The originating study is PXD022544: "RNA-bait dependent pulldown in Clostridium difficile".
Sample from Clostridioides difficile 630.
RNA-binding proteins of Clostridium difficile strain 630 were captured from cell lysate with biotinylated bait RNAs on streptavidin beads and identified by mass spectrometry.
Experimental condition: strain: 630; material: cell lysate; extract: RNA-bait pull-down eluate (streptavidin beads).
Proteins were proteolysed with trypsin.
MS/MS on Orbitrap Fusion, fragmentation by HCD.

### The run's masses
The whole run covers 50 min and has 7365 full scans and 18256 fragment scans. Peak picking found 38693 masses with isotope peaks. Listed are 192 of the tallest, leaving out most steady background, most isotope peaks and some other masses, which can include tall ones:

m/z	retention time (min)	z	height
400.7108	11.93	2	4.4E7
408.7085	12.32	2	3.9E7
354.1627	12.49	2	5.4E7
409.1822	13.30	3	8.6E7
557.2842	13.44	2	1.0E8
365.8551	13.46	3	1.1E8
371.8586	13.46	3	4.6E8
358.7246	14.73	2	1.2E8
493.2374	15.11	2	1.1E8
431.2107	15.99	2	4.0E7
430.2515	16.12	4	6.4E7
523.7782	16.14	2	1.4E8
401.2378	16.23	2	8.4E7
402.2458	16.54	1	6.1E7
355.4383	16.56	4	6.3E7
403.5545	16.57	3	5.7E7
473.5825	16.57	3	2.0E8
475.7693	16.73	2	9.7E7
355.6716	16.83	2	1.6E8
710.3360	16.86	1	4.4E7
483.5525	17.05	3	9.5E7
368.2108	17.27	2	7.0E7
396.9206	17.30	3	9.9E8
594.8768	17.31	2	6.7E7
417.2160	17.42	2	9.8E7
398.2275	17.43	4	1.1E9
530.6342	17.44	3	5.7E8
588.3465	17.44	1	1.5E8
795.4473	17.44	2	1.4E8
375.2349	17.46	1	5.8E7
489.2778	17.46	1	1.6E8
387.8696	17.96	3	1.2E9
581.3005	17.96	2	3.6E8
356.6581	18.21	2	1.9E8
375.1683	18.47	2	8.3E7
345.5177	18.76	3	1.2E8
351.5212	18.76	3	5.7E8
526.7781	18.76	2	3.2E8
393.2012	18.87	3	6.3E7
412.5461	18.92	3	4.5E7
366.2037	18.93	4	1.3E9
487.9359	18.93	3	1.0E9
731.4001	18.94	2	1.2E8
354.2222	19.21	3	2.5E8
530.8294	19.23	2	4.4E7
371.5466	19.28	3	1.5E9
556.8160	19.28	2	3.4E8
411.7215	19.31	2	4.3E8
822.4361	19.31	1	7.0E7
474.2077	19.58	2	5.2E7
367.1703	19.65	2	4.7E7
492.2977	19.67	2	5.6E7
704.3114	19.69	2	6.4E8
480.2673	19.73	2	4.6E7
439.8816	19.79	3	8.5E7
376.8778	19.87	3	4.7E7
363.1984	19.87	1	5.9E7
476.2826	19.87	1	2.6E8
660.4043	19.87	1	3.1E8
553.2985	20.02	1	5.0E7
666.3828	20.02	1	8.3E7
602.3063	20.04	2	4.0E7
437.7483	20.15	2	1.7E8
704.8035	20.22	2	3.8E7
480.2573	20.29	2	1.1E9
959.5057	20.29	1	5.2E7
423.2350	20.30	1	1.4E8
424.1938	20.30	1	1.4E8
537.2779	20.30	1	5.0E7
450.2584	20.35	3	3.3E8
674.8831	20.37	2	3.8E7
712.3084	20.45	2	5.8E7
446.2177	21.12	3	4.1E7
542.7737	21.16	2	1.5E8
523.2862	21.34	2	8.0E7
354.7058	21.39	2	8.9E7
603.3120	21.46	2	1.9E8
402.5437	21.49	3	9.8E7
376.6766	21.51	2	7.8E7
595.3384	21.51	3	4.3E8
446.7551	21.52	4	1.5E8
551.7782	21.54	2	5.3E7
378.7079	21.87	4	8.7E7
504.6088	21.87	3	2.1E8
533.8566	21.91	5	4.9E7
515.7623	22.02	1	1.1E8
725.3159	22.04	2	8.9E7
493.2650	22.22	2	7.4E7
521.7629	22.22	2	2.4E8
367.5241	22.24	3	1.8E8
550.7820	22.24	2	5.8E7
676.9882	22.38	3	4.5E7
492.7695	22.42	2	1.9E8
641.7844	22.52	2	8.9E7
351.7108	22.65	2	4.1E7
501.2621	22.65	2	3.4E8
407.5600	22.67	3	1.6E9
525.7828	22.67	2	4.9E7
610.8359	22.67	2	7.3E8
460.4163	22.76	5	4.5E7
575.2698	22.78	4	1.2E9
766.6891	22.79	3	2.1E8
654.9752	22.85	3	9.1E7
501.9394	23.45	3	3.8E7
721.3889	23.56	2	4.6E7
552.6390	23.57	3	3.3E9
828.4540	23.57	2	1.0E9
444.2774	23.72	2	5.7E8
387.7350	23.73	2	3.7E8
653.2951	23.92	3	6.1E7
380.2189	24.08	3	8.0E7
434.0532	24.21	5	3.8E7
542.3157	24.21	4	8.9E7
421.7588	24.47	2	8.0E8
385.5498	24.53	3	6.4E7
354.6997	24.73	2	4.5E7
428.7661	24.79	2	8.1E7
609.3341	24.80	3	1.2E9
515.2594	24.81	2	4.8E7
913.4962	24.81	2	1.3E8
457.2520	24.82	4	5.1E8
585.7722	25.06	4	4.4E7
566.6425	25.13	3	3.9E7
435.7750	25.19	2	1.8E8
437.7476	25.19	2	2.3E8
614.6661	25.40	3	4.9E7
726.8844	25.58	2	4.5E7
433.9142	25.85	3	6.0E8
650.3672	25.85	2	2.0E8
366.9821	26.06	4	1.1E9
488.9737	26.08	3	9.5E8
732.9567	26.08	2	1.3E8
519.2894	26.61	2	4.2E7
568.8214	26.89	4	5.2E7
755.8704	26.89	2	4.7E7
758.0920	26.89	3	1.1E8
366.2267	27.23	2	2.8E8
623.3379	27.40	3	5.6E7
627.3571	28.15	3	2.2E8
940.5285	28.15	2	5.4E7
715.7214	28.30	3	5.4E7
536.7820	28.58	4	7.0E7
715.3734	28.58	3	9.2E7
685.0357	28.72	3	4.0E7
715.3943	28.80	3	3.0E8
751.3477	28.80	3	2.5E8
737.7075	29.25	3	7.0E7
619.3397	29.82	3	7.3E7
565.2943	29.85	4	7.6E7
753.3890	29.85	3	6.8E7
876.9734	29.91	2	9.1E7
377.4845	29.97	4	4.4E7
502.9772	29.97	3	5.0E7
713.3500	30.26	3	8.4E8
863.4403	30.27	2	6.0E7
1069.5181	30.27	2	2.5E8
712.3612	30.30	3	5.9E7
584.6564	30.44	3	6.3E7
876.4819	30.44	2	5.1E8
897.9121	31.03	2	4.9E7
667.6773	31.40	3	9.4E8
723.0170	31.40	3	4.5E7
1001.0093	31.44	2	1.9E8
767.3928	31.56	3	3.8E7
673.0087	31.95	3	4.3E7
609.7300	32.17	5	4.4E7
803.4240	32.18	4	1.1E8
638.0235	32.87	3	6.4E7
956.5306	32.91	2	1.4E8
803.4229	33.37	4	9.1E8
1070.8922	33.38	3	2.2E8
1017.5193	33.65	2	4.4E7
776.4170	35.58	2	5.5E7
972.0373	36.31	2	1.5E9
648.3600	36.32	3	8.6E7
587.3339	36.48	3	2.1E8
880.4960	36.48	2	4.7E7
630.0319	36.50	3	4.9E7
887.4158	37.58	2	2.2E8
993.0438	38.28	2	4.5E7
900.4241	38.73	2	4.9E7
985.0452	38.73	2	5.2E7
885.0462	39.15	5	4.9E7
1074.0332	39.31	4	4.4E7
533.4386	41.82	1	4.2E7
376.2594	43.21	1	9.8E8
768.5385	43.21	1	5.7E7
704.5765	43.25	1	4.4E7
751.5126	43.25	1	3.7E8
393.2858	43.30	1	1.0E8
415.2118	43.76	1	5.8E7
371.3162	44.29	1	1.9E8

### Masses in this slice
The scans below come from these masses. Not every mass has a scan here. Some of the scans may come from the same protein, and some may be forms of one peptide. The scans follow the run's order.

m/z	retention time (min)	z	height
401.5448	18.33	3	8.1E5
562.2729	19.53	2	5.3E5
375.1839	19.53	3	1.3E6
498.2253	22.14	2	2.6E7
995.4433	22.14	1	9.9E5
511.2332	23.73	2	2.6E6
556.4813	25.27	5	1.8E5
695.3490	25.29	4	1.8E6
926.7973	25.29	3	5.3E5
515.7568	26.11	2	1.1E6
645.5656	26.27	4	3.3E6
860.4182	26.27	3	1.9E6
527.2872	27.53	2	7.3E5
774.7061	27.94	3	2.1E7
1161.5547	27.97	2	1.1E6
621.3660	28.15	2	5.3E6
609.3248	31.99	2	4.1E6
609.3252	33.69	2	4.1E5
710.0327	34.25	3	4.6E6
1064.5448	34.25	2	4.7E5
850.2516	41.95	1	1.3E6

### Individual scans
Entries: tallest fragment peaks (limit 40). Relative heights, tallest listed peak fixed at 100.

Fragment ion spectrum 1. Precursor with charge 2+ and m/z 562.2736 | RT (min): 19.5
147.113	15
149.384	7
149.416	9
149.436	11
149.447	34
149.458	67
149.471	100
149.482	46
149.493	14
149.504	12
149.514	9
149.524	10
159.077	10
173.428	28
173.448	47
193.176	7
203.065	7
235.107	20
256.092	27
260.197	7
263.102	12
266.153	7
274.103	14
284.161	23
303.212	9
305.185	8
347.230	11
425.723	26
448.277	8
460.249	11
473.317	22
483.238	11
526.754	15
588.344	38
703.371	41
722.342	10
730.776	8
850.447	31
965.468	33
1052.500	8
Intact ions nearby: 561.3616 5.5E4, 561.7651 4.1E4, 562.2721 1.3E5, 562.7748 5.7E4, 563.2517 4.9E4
Peptide call: ASDFDDAVRK 0.99
Interpreted peaks: y6 at 703.371, y5 at 588.344, y8 at 965.468, y7 at 850.447, b3-H2O at 256.092, y7++ at 425.723, y4 at 473.317, y1 at 147.113, y9++ at 526.754, b3 at 274.103, y8++ at 483.238, b2 at 159.077, y2 at 303.212, y9 at 1052.500

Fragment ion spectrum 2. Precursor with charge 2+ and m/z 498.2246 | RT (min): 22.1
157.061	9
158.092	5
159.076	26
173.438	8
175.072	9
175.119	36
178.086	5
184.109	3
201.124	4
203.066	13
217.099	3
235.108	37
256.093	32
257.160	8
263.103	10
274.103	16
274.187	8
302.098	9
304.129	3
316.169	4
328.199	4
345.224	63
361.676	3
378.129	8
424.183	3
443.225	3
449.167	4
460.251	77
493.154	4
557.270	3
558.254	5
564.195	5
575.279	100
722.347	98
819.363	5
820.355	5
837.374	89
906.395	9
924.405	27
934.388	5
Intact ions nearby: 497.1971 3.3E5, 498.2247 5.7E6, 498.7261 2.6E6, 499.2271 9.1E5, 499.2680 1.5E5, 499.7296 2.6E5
Relative to scan 1, the neutral mass is about 128.10 Da lighter. Recurring here: that scan's b2 and b3. Moved by the same mass: that scan's y2 to 175.119 (y1 here), y4 to 345.224 (y3 here), y5 to 460.251 (y4 here), y6 to 575.279 (y5 here), y7 to 722.347 (y6 here).
Peptide call: ASDFDDAVR 0.99
Interpreted peaks: y5 at 575.279, y6 at 722.347, y7 at 837.374, y4 at 460.251, y3 at 345.224, internal DF-CO at 235.108, y1 at 175.119, b3-H2O at 256.093, y8 at 924.405, b2 at 159.076, b3 at 274.103, internal SD at 203.066, internal DF at 263.103, y8-H2O at 906.395, internal SD-CO at 175.072, internal DDA at 302.098, internal DFD at 378.129, y2 at 274.187, y2-NH3 at 257.160, y7-NH3 at 820.355, y7-H2O at 819.363, y5-NH3 at 558.254, y1-NH3 at 158.092, internal FDDA at 449.167, y3-NH3 at 328.199, internal DFDD at 493.154, y4-NH3 at 443.225, y5-H2O at 557.270, y6++ at 361.676

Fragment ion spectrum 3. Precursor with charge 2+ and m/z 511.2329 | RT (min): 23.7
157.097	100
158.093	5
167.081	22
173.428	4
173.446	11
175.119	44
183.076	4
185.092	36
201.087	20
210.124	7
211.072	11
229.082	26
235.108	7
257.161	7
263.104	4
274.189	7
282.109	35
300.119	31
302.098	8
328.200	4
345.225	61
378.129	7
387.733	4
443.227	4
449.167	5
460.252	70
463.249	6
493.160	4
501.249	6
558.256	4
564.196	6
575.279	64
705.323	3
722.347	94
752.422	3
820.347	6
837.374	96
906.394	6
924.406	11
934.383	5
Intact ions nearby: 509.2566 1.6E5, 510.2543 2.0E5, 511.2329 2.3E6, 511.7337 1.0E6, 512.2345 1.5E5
Compared with scan 2, the neutral mass is about 26.02 Da heavier. Shared peaks include scan 2's y1, y2, y3, y4, y5, y6, y7 and y8. Moved by the same mass: that scan's b2 to 185.092, b3 to 300.119.
Peptide call: (+26)-ASDFDDAVR 0.90
Interpreted peaks: a2 at 157.097, y7 at 837.374, y6 at 722.347, y4 at 460.252, y5 at 575.279, y3 at 345.225, y1 at 175.119, b2 at 185.092, b3-H2O at 282.109, b3 at 300.119, b2-H2O at 167.081, y8 at 924.406, internal DDA at 302.098, internal DF-CO at 235.108, y2-NH3 at 257.161, internal DFD at 378.129, y2 at 274.189, y7-NH3 at 820.347, y8-H2O at 906.394, y1-NH3 at 158.093, internal FDDA at 449.167, internal DF at 263.104, y3-NH3 at 328.200, internal DFDD at 493.160, y5-NH3 at 558.256, y4-NH3 at 443.227, y6-NH3 at 705.323

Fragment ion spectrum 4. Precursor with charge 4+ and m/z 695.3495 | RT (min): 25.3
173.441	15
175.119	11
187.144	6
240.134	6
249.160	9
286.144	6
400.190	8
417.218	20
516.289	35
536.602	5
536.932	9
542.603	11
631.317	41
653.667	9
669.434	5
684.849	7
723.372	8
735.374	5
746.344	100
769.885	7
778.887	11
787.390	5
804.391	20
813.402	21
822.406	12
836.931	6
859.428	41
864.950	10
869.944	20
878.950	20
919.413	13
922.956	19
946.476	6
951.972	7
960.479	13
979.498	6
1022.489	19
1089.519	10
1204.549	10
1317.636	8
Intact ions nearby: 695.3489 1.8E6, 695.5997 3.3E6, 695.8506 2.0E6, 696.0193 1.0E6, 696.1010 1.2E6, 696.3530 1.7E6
Peptide call: KAEKLVEDGGFGHTSSLYIDDVNQR 0.99
Interpreted peaks: y6 at 746.344, y7 at 859.428, y5 at 631.317, y4 at 516.289, b16-H2O++ at 813.402, b17-H2O++ at 869.944, b17++ at 878.950, y3 at 417.218, y8 at 1022.489, b18++ at 960.479, b16++ at 822.406, b15++ at 778.887, y1 at 175.119, y3-NH3 at 400.190, b13++ at 684.849, b15-H2O++ at 769.885, b18-NH3++ at 951.972, b6 at 669.434, b14++ at 735.374

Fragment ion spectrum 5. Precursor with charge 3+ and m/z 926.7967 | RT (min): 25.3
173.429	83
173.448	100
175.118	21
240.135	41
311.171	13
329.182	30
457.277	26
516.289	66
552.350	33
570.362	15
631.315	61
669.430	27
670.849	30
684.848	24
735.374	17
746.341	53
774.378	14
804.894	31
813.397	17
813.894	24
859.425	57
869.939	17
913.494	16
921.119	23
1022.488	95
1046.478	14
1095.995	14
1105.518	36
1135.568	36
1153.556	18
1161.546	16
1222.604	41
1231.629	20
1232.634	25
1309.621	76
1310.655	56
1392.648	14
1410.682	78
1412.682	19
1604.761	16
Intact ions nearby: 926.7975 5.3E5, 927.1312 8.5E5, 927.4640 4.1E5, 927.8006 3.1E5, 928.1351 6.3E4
Same neutral mass as scan 4, in a different charge state and at about the same time. Shared peaks include scan 4's b13++, b14++, y1, y4, y5, y6, y7 and y8.
Peptide call: KAEKLVEDGGFGHTSSLYIDDVNQR 0.99
Interpreted peaks: y8 at 1022.488, y12 at 1410.682, y11 at 1309.621, y4 at 516.289, y5 at 631.315, y7 at 859.425, y6 at 746.341, y10 at 1222.604, y9 at 1135.568, b5-H2O at 552.350, b3 at 329.182, b6 at 669.430, b4 at 457.277, b12 isotope at 1232.634, b16-NH3++ at 813.894, b13++ at 684.848, prec-NH3+++ at 921.119, y1 at 175.118, b12 at 1231.629, b17-H2O++ at 869.939, b16-H2O++ at 813.397, b14++ at 735.374, b8 at 913.494, y21++ at 1161.546, y14 at 1604.761, b5 at 570.362, y19-H2O++ at 1046.478, y13++ at 774.378, y20-H2O++ at 1095.995, b3-H2O at 311.171

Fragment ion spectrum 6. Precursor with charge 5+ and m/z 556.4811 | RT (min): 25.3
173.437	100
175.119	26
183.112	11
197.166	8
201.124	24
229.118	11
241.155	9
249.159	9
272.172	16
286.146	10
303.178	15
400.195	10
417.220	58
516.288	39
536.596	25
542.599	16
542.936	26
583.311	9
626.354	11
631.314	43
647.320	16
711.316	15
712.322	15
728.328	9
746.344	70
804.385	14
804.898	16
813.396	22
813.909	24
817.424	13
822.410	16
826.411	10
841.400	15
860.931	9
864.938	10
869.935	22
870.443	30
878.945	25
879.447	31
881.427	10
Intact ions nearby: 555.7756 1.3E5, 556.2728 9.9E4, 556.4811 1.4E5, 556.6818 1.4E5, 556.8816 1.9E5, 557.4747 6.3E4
The same neutral mass as scan 4, in a different charge state and at about the same time. The peaks in common include that scan's b16++, b17++, y1, y3, y4, y5 and y6.
Peptide call: KAEKLVEDGGFGHTSSLYIDDVNQR 0.90
Interpreted peaks: y6 at 746.344, y3 at 417.220, y5 at 631.314, y4 at 516.288, b17++ isotope at 879.447, b17-H2O++ isotope at 870.443, y1 at 175.119, b17++ at 878.945, internal SL at 201.124, b16-H2O++ at 813.396, b17-H2O++ at 869.935, b16++ at 822.410, y2 at 303.178, internal VE at 229.118, b2-NH3 at 183.112, y3-NH3 at 400.195, y6-H2O at 728.328

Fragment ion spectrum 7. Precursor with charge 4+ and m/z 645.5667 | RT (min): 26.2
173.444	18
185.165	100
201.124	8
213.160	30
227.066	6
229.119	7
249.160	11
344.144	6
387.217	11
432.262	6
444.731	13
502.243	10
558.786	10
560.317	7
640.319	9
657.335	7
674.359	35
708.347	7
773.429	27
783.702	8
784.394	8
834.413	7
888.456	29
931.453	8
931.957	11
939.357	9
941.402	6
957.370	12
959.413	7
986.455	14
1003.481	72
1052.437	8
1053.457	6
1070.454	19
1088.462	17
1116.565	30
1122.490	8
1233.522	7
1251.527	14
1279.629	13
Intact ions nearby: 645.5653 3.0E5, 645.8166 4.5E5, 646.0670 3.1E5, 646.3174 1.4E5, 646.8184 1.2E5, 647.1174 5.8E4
Peptide call: LVEDGGFGHTSSLYIDDVNQREK 0.99
Interpreted peaks: a2 at 185.165, y8 at 1003.481, y5 at 674.359, b2 at 213.160, y9 at 1116.565, y7 at 888.456, y6 at 773.429, y8-NH3 at 986.455, y7++ at 444.731, y10 at 1279.629, y6++ at 387.217, y16++ isotope at 931.957, y8++ at 502.243, y9++ at 558.786, y10++ at 640.319, y16++ at 931.453, internal SL at 201.124, y4 at 560.317, internal VE at 229.119, y14++ at 834.413, y5-NH3 at 657.335, y19+++ at 708.347, internal VED at 344.144

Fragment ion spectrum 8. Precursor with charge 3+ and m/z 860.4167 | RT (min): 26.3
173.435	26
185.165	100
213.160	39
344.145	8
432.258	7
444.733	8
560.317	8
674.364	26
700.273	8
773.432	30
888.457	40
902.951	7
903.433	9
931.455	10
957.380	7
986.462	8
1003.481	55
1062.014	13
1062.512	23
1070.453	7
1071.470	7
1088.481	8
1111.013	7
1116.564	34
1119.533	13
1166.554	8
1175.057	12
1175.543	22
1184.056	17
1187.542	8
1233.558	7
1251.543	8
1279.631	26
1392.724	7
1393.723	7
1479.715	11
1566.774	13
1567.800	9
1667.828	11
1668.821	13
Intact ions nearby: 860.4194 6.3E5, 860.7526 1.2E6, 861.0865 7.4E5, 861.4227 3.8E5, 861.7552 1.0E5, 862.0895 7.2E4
The same neutral mass as scan 7, in a different charge state and at about the same time. The peaks in common include scan 7's y5, y6, y7, y7++, y8, y9, y10 and y16++.
Peptide call: LVEDGGFGHTSSLYIDDVNQREK 0.99
Interpreted peaks: a2 at 185.165, y8 at 1003.481, y7 at 888.457, b2 at 213.160, y9 at 1116.564, y6 at 773.432, y5 at 674.364, y10 at 1279.631, y19++ isotope at 1062.512, y21-NH3++ at 1175.543, y21++ at 1184.056, y20++ at 1119.533, y14 isotope at 1668.821, y13 at 1566.774, y19++ at 1062.014, y21-H2O++ at 1175.057, y12 at 1479.715, y14 at 1667.828, y16++ at 931.455, y4 at 560.317, internal VED at 344.145, y8-NH3 at 986.462, y7++ at 444.733, b12 at 1187.542, y3 at 432.258, y20-NH3++ at 1111.013, y15++ at 902.951, y22++ at 1233.558, y11 isotope at 1393.723, y11 at 1392.724

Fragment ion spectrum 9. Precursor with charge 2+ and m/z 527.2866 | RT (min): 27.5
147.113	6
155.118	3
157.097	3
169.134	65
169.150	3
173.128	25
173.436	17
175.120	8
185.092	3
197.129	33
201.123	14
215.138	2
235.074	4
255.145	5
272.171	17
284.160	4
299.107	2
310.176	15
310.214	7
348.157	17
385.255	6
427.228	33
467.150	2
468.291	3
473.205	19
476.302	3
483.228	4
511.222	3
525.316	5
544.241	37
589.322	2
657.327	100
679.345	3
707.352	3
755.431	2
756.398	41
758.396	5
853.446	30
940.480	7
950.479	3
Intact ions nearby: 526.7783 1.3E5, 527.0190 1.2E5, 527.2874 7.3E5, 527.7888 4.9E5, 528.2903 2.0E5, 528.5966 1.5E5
Peptide call: LSPVLAM(diox)YK 0.90
Interpreted peaks: y5 at 657.327, internal PV-CO at 169.134, y6 at 756.398, y4 at 544.241, y7++ at 427.228, internal PV at 197.129, y7 at 853.446, a2 at 173.128, y3 at 473.205, internal LAM(diox) at 348.157, y2 at 310.176, b2 at 201.123, internal PVL at 310.214, y8 at 940.480, y1 at 147.113, internal SPV at 284.160, internal AM(diox) at 235.074, internal LAM(diox)Y at 511.222, internal SP-CO at 157.097, internal SP at 185.092

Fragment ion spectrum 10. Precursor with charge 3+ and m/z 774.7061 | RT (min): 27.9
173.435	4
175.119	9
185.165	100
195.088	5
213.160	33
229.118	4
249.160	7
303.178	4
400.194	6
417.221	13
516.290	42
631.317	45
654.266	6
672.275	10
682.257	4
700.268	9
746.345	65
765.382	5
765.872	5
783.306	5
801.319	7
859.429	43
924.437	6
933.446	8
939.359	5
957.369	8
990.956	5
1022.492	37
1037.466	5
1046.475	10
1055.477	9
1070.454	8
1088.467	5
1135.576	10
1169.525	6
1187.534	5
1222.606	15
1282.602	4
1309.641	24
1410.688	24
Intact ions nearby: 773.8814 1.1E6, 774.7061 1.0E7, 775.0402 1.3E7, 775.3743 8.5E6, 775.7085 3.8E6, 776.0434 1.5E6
Relative to scan 8, this peptide measures about 257.13 Da lighter. Recurring here: that scan's b2 and b12. Shifted by that mass: scan 8's y4 to 303.178 (y2 here), y5 to 417.221 (y3 here), y6 to 516.290 (y4 here), y7 to 631.317 (y5 here), y8 to 746.345 (y6 here).
Peptide call: LVEDGGFGHTSSLYIDDVNQR 0.99
Interpreted peaks: a2 at 185.165, y6 at 746.345, y5 at 631.317, y7 at 859.429, y4 at 516.290, y8 at 1022.492, b2 at 213.160, y11 at 1309.641, y12 at 1410.688, y10 at 1222.606, y3 at 417.221, y9 at 1135.576, y19-H2O++ at 1046.475, y19++ at 1055.477, y1 at 175.119, y17++ at 933.446, y3-NH3 at 400.194, y17-H2O++ at 924.437, b12-H2O at 1169.525, internal GH at 195.088, b12 at 1187.534, y18++ at 990.956, b13-H2O at 1282.602, internal VE at 229.118, y2 at 303.178

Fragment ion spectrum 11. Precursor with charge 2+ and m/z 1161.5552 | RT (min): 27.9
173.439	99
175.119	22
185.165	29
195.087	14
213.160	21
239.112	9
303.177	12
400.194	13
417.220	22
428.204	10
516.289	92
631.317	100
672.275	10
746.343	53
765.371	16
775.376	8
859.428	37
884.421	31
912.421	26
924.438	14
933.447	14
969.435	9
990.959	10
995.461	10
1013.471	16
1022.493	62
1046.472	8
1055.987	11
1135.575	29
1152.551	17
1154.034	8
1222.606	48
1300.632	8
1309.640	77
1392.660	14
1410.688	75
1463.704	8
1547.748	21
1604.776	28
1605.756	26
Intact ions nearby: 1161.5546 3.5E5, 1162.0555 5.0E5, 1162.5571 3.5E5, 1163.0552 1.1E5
The same neutral mass as scan 10, in a different charge state and at about the same time. Recurring here: scan 10's y7, y8, y9, y10, y11, y12, y17++ and y18++.
Peptide call: LVEDGGFGHTSSLYIDDVNQR 0.99
Interpreted peaks: y5 at 631.317, y4 at 516.289, y11 at 1309.640, y12 at 1410.688, y8 at 1022.493, y6 at 746.343, y10 at 1222.606, y7 at 859.428, a9 at 884.421, y9 at 1135.575, a2 at 185.165, y14 at 1604.776, b9 at 912.421, y1 at 175.119, y3 at 417.220, b2 at 213.160, y13 at 1547.748, prec-H2O++ at 1152.551, y13-H2O++ at 765.371, b10 at 1013.471, internal GH at 195.087, y17-H2O++ at 924.438, y17++ at 933.447, y3-NH3 at 400.194, y2 at 303.177, b10-H2O at 995.461, y18++ at 990.959, internal HT at 239.112, y19-H2O++ at 1046.472

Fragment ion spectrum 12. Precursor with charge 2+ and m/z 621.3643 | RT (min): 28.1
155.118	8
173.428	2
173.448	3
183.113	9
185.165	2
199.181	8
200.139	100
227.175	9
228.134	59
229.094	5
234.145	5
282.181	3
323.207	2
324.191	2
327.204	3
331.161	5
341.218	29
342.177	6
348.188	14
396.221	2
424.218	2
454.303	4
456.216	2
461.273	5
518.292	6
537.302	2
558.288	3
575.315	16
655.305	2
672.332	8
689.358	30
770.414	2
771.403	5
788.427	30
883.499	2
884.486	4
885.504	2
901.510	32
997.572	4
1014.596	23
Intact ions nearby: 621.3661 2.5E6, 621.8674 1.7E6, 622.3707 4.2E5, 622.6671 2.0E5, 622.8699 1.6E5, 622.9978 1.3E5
Peptide call: NIILVNGGLNSK 0.99
Interpreted peaks: a2 at 200.139, b2 at 228.134, y9 at 901.510, y8 at 788.427, y7 at 689.358, b3 at 341.218, y10 at 1014.596, y6 at 575.315, y3 at 348.188, internal II at 227.175, internal II-CO at 199.181, y7-NH3 at 672.332, y5 at 518.292, internal NGGL at 342.177, y4 at 461.273, y8-NH3 at 771.403, internal NGG at 229.094, y2 at 234.145, y3-NH3 at 331.161, y9-NH3 at 884.486, y10-NH3 at 997.572, b4 at 454.303, internal LVN at 327.204, y6-NH3 at 558.288, y8-H2O at 770.414, b3-NH3 at 324.191, b3-H2O at 323.207, y9-H2O at 883.499

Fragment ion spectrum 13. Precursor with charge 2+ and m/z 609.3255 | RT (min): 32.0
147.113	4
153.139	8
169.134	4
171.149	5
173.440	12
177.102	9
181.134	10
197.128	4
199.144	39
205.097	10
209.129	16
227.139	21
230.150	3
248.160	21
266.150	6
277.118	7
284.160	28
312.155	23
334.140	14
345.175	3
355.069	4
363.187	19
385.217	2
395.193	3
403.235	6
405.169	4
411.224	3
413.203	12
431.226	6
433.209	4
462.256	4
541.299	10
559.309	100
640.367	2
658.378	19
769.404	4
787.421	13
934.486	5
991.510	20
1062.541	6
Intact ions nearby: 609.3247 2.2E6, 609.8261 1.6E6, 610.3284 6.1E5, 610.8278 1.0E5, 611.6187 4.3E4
Peptide call: (ac)-LAGFEVPVDTK 0.85
Interpreted peaks: y5 at 559.309, a2 at 199.144, b3 at 284.160, internal PVD at 312.155, b2 at 227.139, y2 at 248.160, y9 at 991.510, y3 at 363.187, y6 at 658.378, b2-H2O at 209.129, internal GFE at 334.140, y7 at 787.421, internal PVDT at 413.203, internal GF at 205.097, y5-H2O at 541.299, internal GF-CO at 177.102, internal FE at 277.118, a4 at 403.235, y10 at 1062.541, b3-H2O at 266.150, b4 at 431.226, y8 at 934.486, internal VP-CO at 169.134, internal VP at 197.128, y7-H2O at 769.404, y1 at 147.113, y4 at 462.256, internal GFEV at 433.209, y2-H2O at 230.150, y3-H2O at 345.175, internal VPVD at 411.224, y6-H2O at 640.367

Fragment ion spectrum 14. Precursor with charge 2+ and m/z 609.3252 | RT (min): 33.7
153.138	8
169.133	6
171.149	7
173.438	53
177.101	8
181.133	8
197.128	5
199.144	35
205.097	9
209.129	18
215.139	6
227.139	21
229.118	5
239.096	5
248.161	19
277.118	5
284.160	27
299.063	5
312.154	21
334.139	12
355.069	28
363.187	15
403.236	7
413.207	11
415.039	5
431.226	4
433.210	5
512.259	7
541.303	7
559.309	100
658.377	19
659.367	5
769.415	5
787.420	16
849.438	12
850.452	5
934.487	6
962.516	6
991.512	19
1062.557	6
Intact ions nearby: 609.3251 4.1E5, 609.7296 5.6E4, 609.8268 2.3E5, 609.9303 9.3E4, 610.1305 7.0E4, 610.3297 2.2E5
Same precursor as scan 13, but 2 min later. Shared peaks include scan 13's y2, y3, y5, y6, y7, y8, y9 and y10.
Peptide call: (ac)-LAGFEVPVDTK 0.90
Interpreted peaks: y5 at 559.309, a2 at 199.144, b3 at 284.160, b2 at 227.139, internal PVD at 312.154, y6 at 658.377, y9 at 991.512, y2 at 248.161, b2-H2O at 209.129, y7 at 787.420, y3 at 363.187, internal GFE at 334.139, internal GF at 205.097, internal GF-CO at 177.101, y5-H2O at 541.303, a4 at 403.236, y8 at 934.487, y10 at 1062.557, internal VP-CO at 169.133, internal VP at 197.128, internal FE at 277.118, y7-H2O at 769.415, internal EV at 229.118, internal GFEV at 433.210, b4 at 431.226

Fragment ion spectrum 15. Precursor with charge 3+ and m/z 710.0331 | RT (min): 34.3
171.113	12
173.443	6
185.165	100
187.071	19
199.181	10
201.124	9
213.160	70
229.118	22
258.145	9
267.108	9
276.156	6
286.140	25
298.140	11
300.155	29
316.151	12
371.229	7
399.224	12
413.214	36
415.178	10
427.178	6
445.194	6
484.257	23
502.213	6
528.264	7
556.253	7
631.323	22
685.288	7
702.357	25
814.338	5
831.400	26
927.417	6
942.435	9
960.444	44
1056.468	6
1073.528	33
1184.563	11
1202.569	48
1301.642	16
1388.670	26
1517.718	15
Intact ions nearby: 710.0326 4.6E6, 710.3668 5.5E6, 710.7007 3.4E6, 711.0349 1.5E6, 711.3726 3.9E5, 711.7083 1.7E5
Peptide call: VLIGEVESVEIEEAFAHEK 0.99
Interpreted peaks: a2 at 185.165, b2 at 213.160, y10 at 1202.569, y8 at 960.444, y3 at 413.214, y9 at 1073.528, internal IGE at 300.155, y12 at 1388.670, y7 at 831.400, internal GEV at 286.140, y6 at 702.357, y4 at 484.257, internal EV at 229.118, y5 at 631.323, internal GE at 187.071, y11 at 1301.642, y13 at 1517.718, internal IGEV at 399.224, internal VES at 316.151, internal IG at 171.113, internal VES-H2O at 298.140, y10-H2O at 1184.563, y8-H2O at 942.435, y2-H2O at 258.145, internal EV-CO at 201.124, internal HE at 267.108, y9-H2O++ at 528.264, y2 at 276.156, internal EVES at 445.194

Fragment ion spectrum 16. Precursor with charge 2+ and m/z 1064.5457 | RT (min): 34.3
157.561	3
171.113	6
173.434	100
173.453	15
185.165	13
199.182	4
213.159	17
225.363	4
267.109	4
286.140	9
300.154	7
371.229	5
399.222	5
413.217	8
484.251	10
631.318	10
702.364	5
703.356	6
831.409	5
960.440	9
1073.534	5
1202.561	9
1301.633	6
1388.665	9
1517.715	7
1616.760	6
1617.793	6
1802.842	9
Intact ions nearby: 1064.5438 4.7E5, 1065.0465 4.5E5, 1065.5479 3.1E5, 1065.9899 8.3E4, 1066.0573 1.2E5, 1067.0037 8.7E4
Same neutral mass as scan 15, at another charge and at about the same time. Shared peaks include that scan's y6, y7, y8, y9, y10, y11, y12 and y13.
Peptide call: VLIGEVESVEIEEAFAHEK 0.99
Interpreted peaks: b2 at 213.159, a2 at 185.165, y5 at 631.318, y4 at 484.251, y12 at 1388.665, y8 at 960.440, y16 at 1802.842, internal GEV at 286.140, y10 at 1202.561, y3 at 413.217, internal IGE at 300.154, y13 at 1517.715, internal IG at 171.113, y11 at 1301.633, y14 at 1616.760, internal IGEV at 399.222, y6 at 702.364, y9 at 1073.534, y7 at 831.409, internal HE at 267.109

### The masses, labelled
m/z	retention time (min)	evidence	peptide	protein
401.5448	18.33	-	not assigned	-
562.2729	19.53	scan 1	ASDFDDAVRK	Aldehyde-alcohol dehydrogenase (A0AB74Q8D4)
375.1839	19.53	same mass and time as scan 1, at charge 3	ASDFDDAVRK	Aldehyde-alcohol dehydrogenase (A0AB74Q8D4)
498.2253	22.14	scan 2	ASDFDDAVR	Aldehyde-alcohol dehydrogenase (A0AB74Q8D4)
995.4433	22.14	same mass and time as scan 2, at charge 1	ASDFDDAVR	Aldehyde-alcohol dehydrogenase (A0AB74Q8D4)
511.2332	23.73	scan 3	(+26)-ASDFDDAVR	Aldehyde-alcohol dehydrogenase (A0AB74Q8D4)
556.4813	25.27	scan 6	KAEKLVEDGGFGHTSSLYIDDVNQR	Aldehyde-alcohol dehydrogenase (A0AB74Q8D4)
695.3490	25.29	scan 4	KAEKLVEDGGFGHTSSLYIDDVNQR	Aldehyde-alcohol dehydrogenase (A0AB74Q8D4)
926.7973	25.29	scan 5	KAEKLVEDGGFGHTSSLYIDDVNQR	Aldehyde-alcohol dehydrogenase (A0AB74Q8D4)
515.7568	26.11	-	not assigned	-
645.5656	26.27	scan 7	LVEDGGFGHTSSLYIDDVNQREK	Aldehyde-alcohol dehydrogenase (A0AB74Q8D4)
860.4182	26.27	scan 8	LVEDGGFGHTSSLYIDDVNQREK	Aldehyde-alcohol dehydrogenase (A0AB74Q8D4)
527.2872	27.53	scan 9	LSPVLAM(diox)YK	Aldehyde-alcohol dehydrogenase (A0AB74Q8D4)
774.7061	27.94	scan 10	LVEDGGFGHTSSLYIDDVNQR	Aldehyde-alcohol dehydrogenase (A0AB74Q8D4)
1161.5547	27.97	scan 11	LVEDGGFGHTSSLYIDDVNQR	Aldehyde-alcohol dehydrogenase (A0AB74Q8D4)
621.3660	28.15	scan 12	NIILVNGGLNSK	Aldehyde-alcohol dehydrogenase (A0AB74Q8D4)
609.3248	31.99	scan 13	(ac)-LAGFEVPVDTK	Aldehyde-alcohol dehydrogenase (A0AB74Q8D4)
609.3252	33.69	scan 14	(ac)-LAGFEVPVDTK	Aldehyde-alcohol dehydrogenase (A0AB74Q8D4)
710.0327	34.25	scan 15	VLIGEVESVEIEEAFAHEK	Aldehyde-alcohol dehydrogenase (A0AB74Q8D4)
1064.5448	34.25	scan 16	VLIGEVESVEIEEAFAHEK	Aldehyde-alcohol dehydrogenase (A0AB74Q8D4)
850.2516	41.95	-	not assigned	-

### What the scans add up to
- Scans 1, 2, 3, 4, 5, 6, 7, 8, 9, 10, 11, 12, 13, 14, 15 and 16: 9 peptides of Aldehyde-alcohol dehydrogenase (adhE_1, A0AB74Q8D4). These scans cover residues 304-315 and 327-401 of its 884 residues.